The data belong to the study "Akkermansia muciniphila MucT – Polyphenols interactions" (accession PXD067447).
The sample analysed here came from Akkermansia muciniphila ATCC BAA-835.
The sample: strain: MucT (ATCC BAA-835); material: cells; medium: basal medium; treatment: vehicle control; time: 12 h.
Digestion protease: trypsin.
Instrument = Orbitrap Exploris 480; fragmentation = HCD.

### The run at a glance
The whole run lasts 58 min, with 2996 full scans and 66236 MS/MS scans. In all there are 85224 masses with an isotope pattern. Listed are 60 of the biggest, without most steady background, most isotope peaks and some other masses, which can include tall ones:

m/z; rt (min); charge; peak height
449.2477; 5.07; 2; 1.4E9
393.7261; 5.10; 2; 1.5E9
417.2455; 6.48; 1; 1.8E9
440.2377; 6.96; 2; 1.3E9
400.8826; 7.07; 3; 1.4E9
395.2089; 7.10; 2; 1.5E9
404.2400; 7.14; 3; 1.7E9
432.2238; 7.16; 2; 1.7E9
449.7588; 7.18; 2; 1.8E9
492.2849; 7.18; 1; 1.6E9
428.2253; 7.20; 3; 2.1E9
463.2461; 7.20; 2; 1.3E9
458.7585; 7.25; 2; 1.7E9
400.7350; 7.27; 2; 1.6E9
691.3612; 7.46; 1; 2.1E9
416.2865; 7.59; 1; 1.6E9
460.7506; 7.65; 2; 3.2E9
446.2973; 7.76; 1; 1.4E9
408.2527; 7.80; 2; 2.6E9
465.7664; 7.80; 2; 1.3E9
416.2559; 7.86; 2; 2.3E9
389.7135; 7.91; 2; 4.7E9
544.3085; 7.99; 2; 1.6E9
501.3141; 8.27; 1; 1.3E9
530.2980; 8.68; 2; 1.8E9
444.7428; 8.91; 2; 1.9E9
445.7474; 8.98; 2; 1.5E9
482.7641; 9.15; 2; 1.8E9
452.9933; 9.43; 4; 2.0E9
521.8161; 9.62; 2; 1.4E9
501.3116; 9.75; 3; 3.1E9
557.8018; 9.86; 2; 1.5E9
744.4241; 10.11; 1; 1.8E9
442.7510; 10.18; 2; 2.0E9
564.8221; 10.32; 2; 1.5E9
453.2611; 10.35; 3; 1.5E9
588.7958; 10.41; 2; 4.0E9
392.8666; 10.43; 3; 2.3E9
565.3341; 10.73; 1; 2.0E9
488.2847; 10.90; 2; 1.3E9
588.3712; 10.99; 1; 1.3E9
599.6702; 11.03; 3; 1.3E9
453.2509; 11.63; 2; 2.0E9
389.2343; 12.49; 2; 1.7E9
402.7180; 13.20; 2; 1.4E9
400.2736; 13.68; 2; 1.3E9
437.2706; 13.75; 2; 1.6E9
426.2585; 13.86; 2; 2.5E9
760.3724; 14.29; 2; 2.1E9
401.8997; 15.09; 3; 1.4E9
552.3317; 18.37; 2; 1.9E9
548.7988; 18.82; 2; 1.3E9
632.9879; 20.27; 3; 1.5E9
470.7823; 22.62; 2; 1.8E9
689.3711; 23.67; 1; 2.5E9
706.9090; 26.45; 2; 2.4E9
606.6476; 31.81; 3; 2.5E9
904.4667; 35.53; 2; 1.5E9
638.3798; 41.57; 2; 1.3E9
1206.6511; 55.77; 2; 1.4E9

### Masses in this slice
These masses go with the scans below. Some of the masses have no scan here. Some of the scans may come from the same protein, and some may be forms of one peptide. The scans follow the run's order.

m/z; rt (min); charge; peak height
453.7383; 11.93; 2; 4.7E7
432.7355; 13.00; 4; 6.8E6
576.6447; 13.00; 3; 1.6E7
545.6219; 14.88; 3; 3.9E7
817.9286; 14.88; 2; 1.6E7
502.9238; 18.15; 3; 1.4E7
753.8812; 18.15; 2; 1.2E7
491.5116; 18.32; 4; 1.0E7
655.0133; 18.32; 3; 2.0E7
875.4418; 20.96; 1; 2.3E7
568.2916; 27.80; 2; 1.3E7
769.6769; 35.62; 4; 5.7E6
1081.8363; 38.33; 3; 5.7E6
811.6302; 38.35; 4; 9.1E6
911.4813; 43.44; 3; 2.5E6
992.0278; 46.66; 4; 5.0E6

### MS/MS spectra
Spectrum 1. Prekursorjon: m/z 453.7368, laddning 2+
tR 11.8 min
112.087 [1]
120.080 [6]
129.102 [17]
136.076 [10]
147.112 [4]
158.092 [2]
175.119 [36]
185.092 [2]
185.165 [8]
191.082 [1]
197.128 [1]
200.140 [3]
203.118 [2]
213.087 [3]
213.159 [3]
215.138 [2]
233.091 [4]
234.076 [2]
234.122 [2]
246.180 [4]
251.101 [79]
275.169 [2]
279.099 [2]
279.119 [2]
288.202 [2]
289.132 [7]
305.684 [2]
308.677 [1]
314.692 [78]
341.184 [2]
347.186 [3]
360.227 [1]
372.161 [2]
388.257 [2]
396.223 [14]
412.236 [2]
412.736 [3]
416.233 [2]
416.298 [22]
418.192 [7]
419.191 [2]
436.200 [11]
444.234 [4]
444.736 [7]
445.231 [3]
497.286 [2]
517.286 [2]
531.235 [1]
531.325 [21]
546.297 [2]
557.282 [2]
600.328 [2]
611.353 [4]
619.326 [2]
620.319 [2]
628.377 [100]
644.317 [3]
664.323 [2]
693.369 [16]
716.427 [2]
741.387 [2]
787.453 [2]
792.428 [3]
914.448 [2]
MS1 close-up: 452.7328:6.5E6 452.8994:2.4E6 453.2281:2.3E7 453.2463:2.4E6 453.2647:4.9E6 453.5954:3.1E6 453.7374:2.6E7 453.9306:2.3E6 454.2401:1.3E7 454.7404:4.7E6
Peptide candidates:
* DYPDKLR: very strong
Source protein: Transcription antitermination protein NusB (nusB, B2UNF0)
Peaks accounted for: 628.38 -> y5, 251.10 -> a2, 314.69 -> y5(2+), 175.12 -> y1, 416.30 -> y3, 531.33 -> y4, 396.22 -> y6(2+), 136.08 -> imm. Y, 444.74 -> precursor-H2O(2+), 611.35 -> y5-NH3, 213.09 -> PD internal, 185.09 -> PD-CO internal, 288.20 -> y2, 279.10 -> b2, 341.18 -> PDK internal, 305.68 -> y5-H2O(2+), 158.09 -> y1-NH3, 112.09 -> imm. R-NH3

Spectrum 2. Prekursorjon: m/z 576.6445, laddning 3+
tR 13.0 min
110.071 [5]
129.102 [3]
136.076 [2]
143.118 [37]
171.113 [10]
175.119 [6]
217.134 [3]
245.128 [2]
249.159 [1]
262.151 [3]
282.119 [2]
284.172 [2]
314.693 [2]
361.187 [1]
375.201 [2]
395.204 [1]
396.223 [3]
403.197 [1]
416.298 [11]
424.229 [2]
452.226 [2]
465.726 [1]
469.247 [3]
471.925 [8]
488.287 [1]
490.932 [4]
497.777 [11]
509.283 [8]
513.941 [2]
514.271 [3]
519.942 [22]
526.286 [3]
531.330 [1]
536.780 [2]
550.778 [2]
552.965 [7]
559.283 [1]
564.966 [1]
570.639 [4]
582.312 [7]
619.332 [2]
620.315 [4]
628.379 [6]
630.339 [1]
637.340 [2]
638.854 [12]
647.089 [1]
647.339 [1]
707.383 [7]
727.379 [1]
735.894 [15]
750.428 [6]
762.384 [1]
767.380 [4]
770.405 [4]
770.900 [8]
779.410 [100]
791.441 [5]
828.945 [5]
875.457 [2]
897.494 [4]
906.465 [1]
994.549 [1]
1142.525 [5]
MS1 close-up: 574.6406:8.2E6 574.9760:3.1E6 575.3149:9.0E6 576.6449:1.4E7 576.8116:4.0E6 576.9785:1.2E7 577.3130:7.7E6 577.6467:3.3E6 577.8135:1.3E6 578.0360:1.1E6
Relative to scan 1, the neutral mass is about 821.45 Da heavier. The peaks in common include scan 1's y1, y3, y4, y5, y5(2+) and y6(2+).
Peptide candidates:
* AVSGHLTRDYPDKLR: very strong
Source protein: Transcription antitermination protein NusB (nusB, B2UNF0)
Peaks accounted for: 779.41 -> y13(2+), 143.12 -> a2, 519.94 -> y13(3+), 735.89 -> y12(2+), 638.85 -> y10(2+), 416.30 -> y3, 171.11 -> b2, 770.90 -> y13-NH3(2+), 552.97 -> y14(3+), 707.38 -> y11(2+), 582.31 -> y9(2+), 628.38 -> y5, 175.12 -> y1, 791.44 -> y6, 828.95 -> y14(2+), 110.07 -> imm. H, 490.93 -> y12(3+), 770.41 -> y13-H2O(2+), 570.64 -> precursor-H2O(3+), 469.25 -> b9(2+), 396.22 -> y6(2+), 314.69 -> y5(2+), 282.12 -> SGH internal, 136.08 -> imm. Y, 424.23 -> a5, 550.78 -> b10(2+), 452.23 -> b5, 906.47 -> y7, 531.33 -> y4, 727.38 -> y12-NH3(2+), 630.34 -> y10-NH3(2+), 395.20 -> SGHL internal

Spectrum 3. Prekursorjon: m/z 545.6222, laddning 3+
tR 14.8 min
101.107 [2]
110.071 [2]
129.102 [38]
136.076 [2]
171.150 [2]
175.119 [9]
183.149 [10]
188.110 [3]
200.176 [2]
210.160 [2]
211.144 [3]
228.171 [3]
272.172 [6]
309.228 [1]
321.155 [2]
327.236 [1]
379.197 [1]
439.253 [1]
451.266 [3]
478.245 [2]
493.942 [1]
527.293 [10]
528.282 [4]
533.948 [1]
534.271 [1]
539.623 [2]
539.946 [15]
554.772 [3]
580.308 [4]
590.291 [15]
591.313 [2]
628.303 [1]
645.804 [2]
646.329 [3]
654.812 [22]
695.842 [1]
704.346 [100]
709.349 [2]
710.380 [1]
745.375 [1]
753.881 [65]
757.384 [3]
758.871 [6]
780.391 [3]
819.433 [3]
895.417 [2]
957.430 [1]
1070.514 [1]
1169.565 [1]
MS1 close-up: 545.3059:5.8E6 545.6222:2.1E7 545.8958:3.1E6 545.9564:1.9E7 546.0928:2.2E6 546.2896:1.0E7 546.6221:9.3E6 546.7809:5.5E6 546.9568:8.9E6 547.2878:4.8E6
Peptide candidates:
* KVVEAGRDAEELYR: very strong
Source protein: Transcription antitermination protein NusB (nusB, B2UNF0)
Peaks accounted for: 704.35 -> y12(2+), 753.88 -> y13(2+), 654.81 -> y11(2+), 590.29 -> y10(2+), 539.95 -> precursor-NH3(3+), 175.12 -> y1, 528.28 -> b10(2+), 580.31 -> y4, 780.39 -> y6, 211.14 -> b2-NH3, 451.27 -> y3, 228.17 -> b2, 554.77 -> y9(2+), 136.08 -> imm. Y, 645.80 -> y11-H2O(2+), 101.11 -> a1, 709.35 -> y5, 210.16 -> b2-H2O, 895.42 -> y7, 321.16 -> y2-NH3, 200.18 -> a2, 439.25 -> b4-NH3, 309.23 -> b3-H2O, 327.24 -> b3

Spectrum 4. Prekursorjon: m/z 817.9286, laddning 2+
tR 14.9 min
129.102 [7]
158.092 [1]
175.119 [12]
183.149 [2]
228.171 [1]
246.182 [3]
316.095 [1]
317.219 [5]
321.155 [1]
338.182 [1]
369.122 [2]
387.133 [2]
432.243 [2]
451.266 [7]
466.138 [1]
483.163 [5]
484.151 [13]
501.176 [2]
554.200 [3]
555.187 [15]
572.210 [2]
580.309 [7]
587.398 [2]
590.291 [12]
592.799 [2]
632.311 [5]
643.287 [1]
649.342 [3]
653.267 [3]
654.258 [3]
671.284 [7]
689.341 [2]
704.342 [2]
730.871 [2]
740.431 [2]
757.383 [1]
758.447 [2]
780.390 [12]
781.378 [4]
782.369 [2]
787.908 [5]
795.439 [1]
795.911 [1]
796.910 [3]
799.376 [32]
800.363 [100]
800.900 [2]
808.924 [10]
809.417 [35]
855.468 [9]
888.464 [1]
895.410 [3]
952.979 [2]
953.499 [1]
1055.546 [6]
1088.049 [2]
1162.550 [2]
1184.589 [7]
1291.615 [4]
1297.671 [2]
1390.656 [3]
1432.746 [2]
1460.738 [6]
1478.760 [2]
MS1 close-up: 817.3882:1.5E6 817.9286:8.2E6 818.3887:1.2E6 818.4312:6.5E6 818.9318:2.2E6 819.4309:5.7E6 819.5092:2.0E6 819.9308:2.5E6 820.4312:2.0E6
The same neutral mass as scan 3, in a different charge state and at about the same time. Shared peaks include scan 3's b2, y1, y3, y4, y6, y7, y10(2+) and y12(2+).
Peptide candidates:
* KVVEAGRDAEELYR: very strong
Source protein: Transcription antitermination protein NusB (nusB, B2UNF0)
Peaks accounted for: 809.42 -> precursor-NH3(2+), 780.39 -> y6, 175.12 -> y1, 590.29 -> y10(2+), 808.92 -> precursor-H2O(2+), 855.47 -> b8, 1184.59 -> b11, 451.27 -> y3, 580.31 -> y4, 1055.55 -> b10, 1460.74 -> b13, 1390.66 -> y12-NH3, 895.41 -> y7, 649.34 -> b12(2+), 1297.67 -> b12, 592.80 -> b11(2+), 1162.55 -> y10-NH3, 704.34 -> y12(2+), 1432.75 -> a13, 730.87 -> b13(2+), 321.16 -> y2-NH3, 228.17 -> b2, 158.09 -> y1-NH3, 338.18 -> y2

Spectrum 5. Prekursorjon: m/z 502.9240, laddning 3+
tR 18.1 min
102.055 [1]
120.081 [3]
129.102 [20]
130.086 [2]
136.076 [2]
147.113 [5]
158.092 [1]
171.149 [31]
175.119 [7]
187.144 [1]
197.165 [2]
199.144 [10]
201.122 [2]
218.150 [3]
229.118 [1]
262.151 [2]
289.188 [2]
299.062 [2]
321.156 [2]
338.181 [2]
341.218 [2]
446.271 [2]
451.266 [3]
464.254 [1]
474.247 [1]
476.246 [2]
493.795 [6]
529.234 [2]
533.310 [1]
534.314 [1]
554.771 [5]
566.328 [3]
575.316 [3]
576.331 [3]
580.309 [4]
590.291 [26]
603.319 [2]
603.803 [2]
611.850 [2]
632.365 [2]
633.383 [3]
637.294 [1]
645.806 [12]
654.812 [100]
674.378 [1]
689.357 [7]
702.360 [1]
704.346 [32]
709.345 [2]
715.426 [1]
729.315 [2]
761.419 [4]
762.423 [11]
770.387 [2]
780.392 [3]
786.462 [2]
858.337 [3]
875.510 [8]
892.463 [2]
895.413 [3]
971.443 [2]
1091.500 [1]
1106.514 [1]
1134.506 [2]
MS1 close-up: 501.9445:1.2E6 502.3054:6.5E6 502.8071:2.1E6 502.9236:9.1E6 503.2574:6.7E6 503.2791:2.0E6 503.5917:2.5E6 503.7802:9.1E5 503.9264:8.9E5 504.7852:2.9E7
Against scan 4, the neutral mass is about 128.09 Da lighter. Shared peaks include scan 4's y1, y2, y3, y4, y6, y7, y10(2+) and y12(2+).
Peptide candidates:
* VVEAGRDAEELYR: very strong
Source protein: Transcription antitermination protein NusB (nusB, B2UNF0)
Peaks accounted for: 654.81 -> y11(2+), 704.35 -> y12(2+), 171.15 -> a2, 590.29 -> y10(2+), 645.81 -> y11-H2O(2+), 199.14 -> b2, 175.12 -> y1, 554.77 -> y9(2+), 580.31 -> y4, 780.39 -> y6, 451.27 -> y3, 895.41 -> y7, 709.35 -> y5, 136.08 -> imm. Y, 321.16 -> y2-NH3, 338.18 -> y2, 201.12 -> VE-CO internal, 229.12 -> VE internal, 102.06 -> imm. E, 158.09 -> y1-NH3

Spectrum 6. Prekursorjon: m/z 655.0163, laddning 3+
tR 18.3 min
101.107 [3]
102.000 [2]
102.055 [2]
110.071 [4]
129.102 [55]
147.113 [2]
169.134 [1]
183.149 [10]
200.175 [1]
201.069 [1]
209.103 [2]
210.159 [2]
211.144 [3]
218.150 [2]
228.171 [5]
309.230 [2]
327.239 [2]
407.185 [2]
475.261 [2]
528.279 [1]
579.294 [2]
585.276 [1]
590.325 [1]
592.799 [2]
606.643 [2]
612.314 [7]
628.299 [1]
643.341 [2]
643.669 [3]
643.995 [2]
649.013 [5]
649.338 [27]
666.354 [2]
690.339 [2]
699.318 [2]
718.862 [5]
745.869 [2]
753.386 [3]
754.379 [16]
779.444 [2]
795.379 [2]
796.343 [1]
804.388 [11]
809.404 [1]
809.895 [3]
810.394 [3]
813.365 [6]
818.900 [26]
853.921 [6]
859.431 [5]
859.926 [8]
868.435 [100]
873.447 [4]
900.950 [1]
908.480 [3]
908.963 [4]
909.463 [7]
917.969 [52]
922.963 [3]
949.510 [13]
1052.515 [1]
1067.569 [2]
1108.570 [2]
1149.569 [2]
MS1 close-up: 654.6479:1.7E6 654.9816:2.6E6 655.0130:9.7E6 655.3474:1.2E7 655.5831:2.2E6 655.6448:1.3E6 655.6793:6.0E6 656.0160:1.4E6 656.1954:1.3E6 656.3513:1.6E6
Compared with scan 3, the neutral mass is about 328.18 Da heavier. Shared peaks include that scan's b2, b3 and b10(2+). Shifted by that mass, divided by the ion's charge: scan 3's y3 to 779.44 (y6 here), y4 to 908.48 (y7 here), y6 to 1108.57 (y9 here), y9(2+) to 718.86 (y12(2+) here), y10(2+) to 754.38 (y13(2+) here).
Peptide candidates:
* KVVEAGRDAEELYREAK: very strong
Source protein: Transcription antitermination protein NusB (nusB, B2UNF0)
Peaks accounted for: 868.44 -> y15(2+), 129.10 -> y1-H2O, 917.97 -> y16(2+), 649.34 -> b12(2+), 818.90 -> y14(2+), 754.38 -> y13(2+), 859.93 -> y15-NH3(2+), 909.46 -> b16(2+) M+1, 612.31 -> y16(3+), 228.17 -> b2, 859.43 -> y15-H2O(2+), 649.01 -> precursor-H2O(3+), 718.86 -> y12(2+), 908.96 -> b16(2+), 873.45 -> b15(2+), 810.39 -> y14-NH3(2+), 101.11 -> a1, 211.14 -> b2-NH3, 809.90 -> y14-H2O(2+), 908.48 -> y7, 779.44 -> y6, 218.15 -> y2, 745.87 -> y13-NH3(2+), 210.16 -> b2-H2O, 592.80 -> b11(2+), 327.24 -> b3, 666.35 -> y5, 1108.57 -> y9, 147.11 -> y1, 579.29 -> y15(3+), 102.06 -> imm. E, 309.23 -> b3-H2O, 528.28 -> b10(2+), 200.18 -> a2
Probable co-eluting peptide: AHGATFNNPCPVYDAKTR/3 at m/z 654.65, with 209.10 -> b2, 585.28 -> b6, 590.33 -> y5, 699.32 -> b7, 753.39 -> y6, 813.37 -> b8, 949.51 -> y8, 1052.52 -> y9, 1149.57 -> y10

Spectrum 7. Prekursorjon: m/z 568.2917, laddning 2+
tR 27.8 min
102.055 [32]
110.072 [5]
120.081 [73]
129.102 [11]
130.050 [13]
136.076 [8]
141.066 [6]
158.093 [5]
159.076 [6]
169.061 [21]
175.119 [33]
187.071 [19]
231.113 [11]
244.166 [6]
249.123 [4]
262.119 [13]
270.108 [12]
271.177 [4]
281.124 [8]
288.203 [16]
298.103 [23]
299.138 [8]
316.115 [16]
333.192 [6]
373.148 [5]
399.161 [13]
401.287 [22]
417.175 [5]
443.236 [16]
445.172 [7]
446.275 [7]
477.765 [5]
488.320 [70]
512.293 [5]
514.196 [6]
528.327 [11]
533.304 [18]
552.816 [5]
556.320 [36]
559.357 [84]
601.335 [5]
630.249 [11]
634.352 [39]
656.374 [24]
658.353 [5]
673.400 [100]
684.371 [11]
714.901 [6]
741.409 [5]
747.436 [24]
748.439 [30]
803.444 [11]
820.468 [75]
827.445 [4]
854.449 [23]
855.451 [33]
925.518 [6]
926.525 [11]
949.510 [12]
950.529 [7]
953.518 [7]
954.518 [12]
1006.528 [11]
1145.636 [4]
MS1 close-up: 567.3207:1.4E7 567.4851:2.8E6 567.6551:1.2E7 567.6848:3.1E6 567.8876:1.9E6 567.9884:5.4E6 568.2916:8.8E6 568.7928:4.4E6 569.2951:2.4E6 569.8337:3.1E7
Peptide candidates:
* EGEFNASLLR: very strong
Source protein: Transcription antitermination protein NusB (nusB, B2UNF0)
Peaks accounted for: 673.40 -> y6, 559.36 -> y5, 820.47 -> y7, 120.08 -> imm. F, 488.32 -> y4, 175.12 -> y1, 102.06 -> a1, 656.37 -> y6-NH3, 298.10 -> b3-H2O, 401.29 -> y3, 169.06 -> b2-H2O, 187.07 -> b2, 288.20 -> y2, 316.12 -> b3, 262.12 -> FN internal, 949.51 -> y8, 630.25 -> b6-H2O, 1006.53 -> y9, 803.44 -> y7-NH3, 445.17 -> b4-H2O, 159.08 -> a2, 158.09 -> y1-NH3, 271.18 -> y2-NH3
Probable co-eluting peptide: RANTIPSNVLTSISAR/3 at m/z 567.32, with 443.24 -> b4, 446.28 -> y4, 533.30 -> y5, 556.32 -> b5, 634.35 -> y6, 747.44 -> y7, 854.45 -> b8, 953.52 -> b9

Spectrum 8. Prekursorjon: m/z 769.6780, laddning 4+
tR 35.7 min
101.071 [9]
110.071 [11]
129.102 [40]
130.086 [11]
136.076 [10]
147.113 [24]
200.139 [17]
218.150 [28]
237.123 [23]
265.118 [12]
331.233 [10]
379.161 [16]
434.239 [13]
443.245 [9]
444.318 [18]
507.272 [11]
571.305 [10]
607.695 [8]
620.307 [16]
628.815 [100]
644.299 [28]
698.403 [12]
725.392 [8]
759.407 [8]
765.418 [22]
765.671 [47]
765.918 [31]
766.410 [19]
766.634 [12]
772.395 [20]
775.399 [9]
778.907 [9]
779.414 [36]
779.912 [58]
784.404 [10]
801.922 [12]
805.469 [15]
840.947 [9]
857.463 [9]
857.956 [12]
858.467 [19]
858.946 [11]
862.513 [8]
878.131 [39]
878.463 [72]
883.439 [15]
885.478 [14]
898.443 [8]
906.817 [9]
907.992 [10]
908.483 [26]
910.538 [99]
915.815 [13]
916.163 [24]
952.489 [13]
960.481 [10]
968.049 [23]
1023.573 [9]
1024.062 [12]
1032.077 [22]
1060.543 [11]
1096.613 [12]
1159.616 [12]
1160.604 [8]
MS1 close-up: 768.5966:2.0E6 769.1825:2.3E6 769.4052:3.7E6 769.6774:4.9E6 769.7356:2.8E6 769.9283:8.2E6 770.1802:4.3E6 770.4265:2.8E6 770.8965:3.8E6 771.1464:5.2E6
Peptide candidates:
* ARETADKLQQDPLTLPVRDQLQDLLAK: very strong
Source protein: Transcription antitermination protein NusB (nusB, B2UNF0)
Peaks accounted for: 628.82 -> b11(2+), 910.54 -> y16(2+), 878.46 -> b23(3+) M+1, 765.67 -> precursor-NH3(4+) M+1, 129.10 -> y1-H2O, 878.13 -> b23(3+), 765.92 -> precursor-NH3(4+) M+2, 644.30 -> b6, 218.15 -> y2, 147.11 -> y1, 968.05 -> y17(2+), 765.42 -> precursor-NH3(4+), 1032.08 -> y18(2+), 772.40 -> b7, 444.32 -> y4, 200.14 -> y2-H2O, 620.31 -> b11-NH3(2+), 805.47 -> y14(2+), 885.48 -> b8, 915.82 -> b24(3+), 434.24 -> b8-H2O(2+), 698.40 -> y12(2+), 507.27 -> b9(2+), 130.09 -> y1-NH3, 784.40 -> b14(2+), 331.23 -> y3, 571.31 -> b10(2+), 443.25 -> b8(2+), 101.07 -> imm. Q, 1023.57 -> y18-NH3(2+), 775.40 -> b14-H2O(2+), 840.95 -> b15(2+), 759.41 -> b20(3+)

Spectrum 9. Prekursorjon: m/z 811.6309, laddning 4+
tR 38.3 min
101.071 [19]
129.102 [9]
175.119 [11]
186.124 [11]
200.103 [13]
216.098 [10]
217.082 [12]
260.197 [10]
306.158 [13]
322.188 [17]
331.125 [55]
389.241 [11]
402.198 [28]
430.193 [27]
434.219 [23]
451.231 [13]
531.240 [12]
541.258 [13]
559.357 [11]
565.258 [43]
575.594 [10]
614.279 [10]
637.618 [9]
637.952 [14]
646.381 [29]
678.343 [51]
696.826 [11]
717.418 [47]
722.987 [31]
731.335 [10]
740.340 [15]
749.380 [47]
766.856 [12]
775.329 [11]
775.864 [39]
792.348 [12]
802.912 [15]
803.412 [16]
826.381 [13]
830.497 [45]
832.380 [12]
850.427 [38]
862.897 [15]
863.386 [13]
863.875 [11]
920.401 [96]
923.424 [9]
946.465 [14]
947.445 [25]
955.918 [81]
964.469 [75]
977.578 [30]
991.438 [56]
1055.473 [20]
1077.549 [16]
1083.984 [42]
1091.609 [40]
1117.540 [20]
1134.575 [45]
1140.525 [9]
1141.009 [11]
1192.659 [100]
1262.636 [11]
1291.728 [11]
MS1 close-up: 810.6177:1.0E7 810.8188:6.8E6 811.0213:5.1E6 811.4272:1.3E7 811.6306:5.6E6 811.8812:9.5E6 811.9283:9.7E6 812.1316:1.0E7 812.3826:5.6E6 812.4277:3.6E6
Peptide candidates:
* ALHEDPSNDRGSLSAACDAAQGLNTALMQMR: very strong
Source protein: Transcription antitermination protein NusB (nusB, B2UNF0)
Peaks accounted for: 920.40 -> b18(2+), 955.92 -> b19(2+), 964.47 -> y8, 991.44 -> b20(2+), 678.34 -> y5, 749.38 -> y6, 1134.58 -> y10, 565.26 -> y4, 1083.98 -> b22(2+), 775.86 -> b15(2+), 850.43 -> y7, 722.99 -> b22(3+), 947.45 -> y8-NH3, 434.22 -> y3, 1055.47 -> b21(2+), 1117.54 -> y10-NH3, 101.07 -> imm. Q, 322.19 -> b3, 1077.55 -> y9, 740.34 -> b14(2+), 946.47 -> y8-H2O, 637.95 -> b19(3+) M+1, 541.26 -> b16(3+), 306.16 -> y2, 451.23 -> b4, 200.10 -> AQ internal, 832.38 -> b25(3+), 766.86 -> b15-H2O(2+), 1262.64 -> y11, 175.12 -> y1, 696.83 -> b13(2+), 731.34 -> b14-H2O(2+), 216.10 -> NT internal, 575.59 -> b17(3+), 1140.53 -> b23(2+), 637.62 -> b19(3+)

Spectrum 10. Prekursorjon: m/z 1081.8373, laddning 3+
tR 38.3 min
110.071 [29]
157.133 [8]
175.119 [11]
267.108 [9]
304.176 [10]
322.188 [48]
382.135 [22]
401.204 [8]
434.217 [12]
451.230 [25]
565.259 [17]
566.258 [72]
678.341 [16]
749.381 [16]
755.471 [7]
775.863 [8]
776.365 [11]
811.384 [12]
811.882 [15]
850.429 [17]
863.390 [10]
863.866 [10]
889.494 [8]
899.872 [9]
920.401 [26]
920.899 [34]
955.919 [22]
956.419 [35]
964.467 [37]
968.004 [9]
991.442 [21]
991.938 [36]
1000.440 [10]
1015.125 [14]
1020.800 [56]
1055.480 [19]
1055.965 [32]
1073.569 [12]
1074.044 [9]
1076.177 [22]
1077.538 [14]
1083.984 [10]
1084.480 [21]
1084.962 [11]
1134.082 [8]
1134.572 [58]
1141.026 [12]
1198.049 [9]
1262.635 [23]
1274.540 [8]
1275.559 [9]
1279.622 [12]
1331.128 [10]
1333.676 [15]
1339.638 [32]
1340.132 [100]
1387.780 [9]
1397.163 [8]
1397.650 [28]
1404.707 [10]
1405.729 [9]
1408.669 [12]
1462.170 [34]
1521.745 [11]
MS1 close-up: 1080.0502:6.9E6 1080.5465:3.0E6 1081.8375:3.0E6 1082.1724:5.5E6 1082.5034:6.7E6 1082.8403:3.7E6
Same neutral mass as scan 9, in a different charge state and at about the same time. Recurring here: that scan's y3, y4, y5, y6, y7, y8, y10 and y11.
Peptide candidates:
* ALHEDPSNDRGSLSAACDAAQGLNTALMQMR: very strong
Source protein: Transcription antitermination protein NusB (nusB, B2UNF0)
Peaks accounted for: 1340.13 -> b27(2+), 566.26 -> b5, 1134.57 -> y10, 322.19 -> b3, 964.47 -> y8, 991.94 -> b20(2+) M+1, 956.42 -> b19(2+) M+1, 920.90 -> b18(2+) M+1, 1339.64 -> y26(2+), 110.07 -> imm. H, 920.40 -> b18(2+), 451.23 -> b4, 1262.64 -> y11, 955.92 -> b19(2+), 1076.18 -> precursor-NH3(3+), 382.14 -> HED internal, 1084.48 -> b22(2+) M+1, 991.44 -> b20(2+), 1055.48 -> b21(2+), 565.26 -> y4, 850.43 -> y7, 678.34 -> y5, 749.38 -> y6, 811.88 -> y15(2+), 1333.68 -> y12, 434.22 -> y3, 811.38 -> b16(2+), 175.12 -> y1, 776.37 -> b15(2+) M+1, 1404.71 -> y13, 304.18 -> b3-H2O, 1331.13 -> b27-H2O(2+), 1083.98 -> b22(2+), 267.11 -> HE internal, 157.13 -> a2, 775.86 -> b15(2+)

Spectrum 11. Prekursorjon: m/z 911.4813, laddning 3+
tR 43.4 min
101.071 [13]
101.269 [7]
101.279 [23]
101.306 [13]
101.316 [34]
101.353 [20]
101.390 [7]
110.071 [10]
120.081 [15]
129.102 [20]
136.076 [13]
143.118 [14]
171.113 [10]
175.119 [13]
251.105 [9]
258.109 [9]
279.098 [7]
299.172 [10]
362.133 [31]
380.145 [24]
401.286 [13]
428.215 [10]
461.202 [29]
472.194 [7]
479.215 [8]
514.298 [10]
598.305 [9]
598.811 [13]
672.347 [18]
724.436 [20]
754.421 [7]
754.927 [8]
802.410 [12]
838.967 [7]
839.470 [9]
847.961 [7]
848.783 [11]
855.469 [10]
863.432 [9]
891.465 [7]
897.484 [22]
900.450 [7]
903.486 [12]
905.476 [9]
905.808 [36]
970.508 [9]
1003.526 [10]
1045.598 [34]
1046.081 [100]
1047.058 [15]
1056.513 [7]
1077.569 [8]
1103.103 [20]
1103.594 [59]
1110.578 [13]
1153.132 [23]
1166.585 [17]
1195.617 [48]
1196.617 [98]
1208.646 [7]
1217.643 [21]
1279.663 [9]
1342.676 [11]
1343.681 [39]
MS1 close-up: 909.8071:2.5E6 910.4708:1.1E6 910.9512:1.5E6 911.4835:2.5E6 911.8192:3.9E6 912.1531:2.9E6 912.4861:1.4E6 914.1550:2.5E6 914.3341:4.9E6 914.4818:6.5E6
Peptide candidates:
* VVEAGRDAEELYREAKTLGEDILR: weak
Source protein: Transcription antitermination protein NusB (nusB, B2UNF0), if the peptide is right
Peaks accounted for: 905.81 -> precursor-NH3(3+), 1166.59 -> b21(2+), 175.12 -> y1, 136.08 -> imm. Y, 401.29 -> y3, 903.49 -> y15(2+), 514.30 -> y9-NH3(2+), 1003.53 -> y17(2+), 905.48 -> precursor-H2O(3+), 1279.66 -> b23(2+), 839.47 -> y14(2+) M+1, 900.45 -> b16-NH3(2+), 1056.51 -> b10, 838.97 -> y14(2+)

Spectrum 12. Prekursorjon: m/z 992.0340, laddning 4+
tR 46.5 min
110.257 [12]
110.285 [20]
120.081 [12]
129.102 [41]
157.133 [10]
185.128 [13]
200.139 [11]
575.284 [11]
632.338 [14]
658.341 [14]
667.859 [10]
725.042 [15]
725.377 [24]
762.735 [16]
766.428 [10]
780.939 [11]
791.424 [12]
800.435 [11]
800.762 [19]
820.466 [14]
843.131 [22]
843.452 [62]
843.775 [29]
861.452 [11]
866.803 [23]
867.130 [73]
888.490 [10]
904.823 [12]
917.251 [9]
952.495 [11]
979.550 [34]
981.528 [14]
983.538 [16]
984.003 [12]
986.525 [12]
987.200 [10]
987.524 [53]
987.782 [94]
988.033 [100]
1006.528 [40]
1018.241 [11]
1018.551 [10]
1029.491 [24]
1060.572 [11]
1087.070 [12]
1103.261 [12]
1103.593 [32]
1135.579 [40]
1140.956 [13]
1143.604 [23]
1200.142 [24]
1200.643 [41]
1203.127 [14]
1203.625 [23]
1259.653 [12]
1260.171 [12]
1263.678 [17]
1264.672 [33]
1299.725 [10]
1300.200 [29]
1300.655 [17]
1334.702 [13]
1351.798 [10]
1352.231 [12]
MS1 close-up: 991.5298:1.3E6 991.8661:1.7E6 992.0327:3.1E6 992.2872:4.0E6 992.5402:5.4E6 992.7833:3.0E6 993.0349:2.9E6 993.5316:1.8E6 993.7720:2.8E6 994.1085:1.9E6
Peptide candidates:
* ETADKLQQDPLTLPVRDQLQDLLAKEGEFNASLLR: strong
Source protein: Transcription antitermination protein NusB (nusB, B2UNF0)
Peaks accounted for: 988.03 -> precursor-NH3(4+) M+1, 987.78 -> precursor-NH3(4+), 987.52 -> precursor-H2O(4+), 1135.58 -> y10, 1006.53 -> y9, 979.55 -> y26(3+), 1103.59 -> y29(3+) M+1, 1029.49 -> b9, 1203.63 -> b21(2+) M+1, 1263.68 -> y11, 1203.13 -> b21(2+), 658.34 -> b6, 632.34 -> y11(2+), 820.47 -> y7, 1334.70 -> y12, 1140.96 -> y30(3+), 120.08 -> imm. F, 1103.26 -> y29(3+), 1259.65 -> b22(2+), 780.94 -> y14(2+), 952.50 -> b17-NH3(2+), 1060.57 -> y28(3+), 987.20 -> b26(3+), 667.86 -> y12(2+)

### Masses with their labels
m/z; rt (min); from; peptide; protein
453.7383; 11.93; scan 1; DYPDKLR; nusB
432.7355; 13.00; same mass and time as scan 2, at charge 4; AVSGHLTRDYPDKLR; nusB
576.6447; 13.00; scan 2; AVSGHLTRDYPDKLR; nusB
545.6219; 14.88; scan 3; KVVEAGRDAEELYR; nusB
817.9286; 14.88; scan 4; KVVEAGRDAEELYR; nusB
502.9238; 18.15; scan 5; VVEAGRDAEELYR; nusB
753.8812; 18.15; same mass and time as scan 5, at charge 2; VVEAGRDAEELYR; nusB
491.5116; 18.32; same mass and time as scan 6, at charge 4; KVVEAGRDAEELYREAK; nusB
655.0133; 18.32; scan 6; KVVEAGRDAEELYREAK; nusB
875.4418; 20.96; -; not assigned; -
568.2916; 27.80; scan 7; EGEFNASLLR; nusB
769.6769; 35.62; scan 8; ARETADKLQQDPLTLPVRDQLQDLLAK; nusB
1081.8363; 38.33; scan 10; ALHEDPSNDRGSLSAACDAAQGLNTALMQMR; nusB
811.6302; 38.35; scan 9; ALHEDPSNDRGSLSAACDAAQGLNTALMQMR; nusB
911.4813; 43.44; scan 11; VVEAGRDAEELYREAKTLGEDILR (uncertain); nusB, if the peptide is right
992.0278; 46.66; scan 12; ETADKLQQDPLTLPVRDQLQDLLAKEGEFNASLLR; nusB

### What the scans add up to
- Scans 1, 2, 3, 4, 5, 6, 7, 8, 9, 10 and 12: 9 peptides of Transcription antitermination protein NusB (nusB, B2UNF0). These scans cover residues 48-62, 68-104, 108-138 and 189-205 of its 294 residues. Scan 11 may belong here too.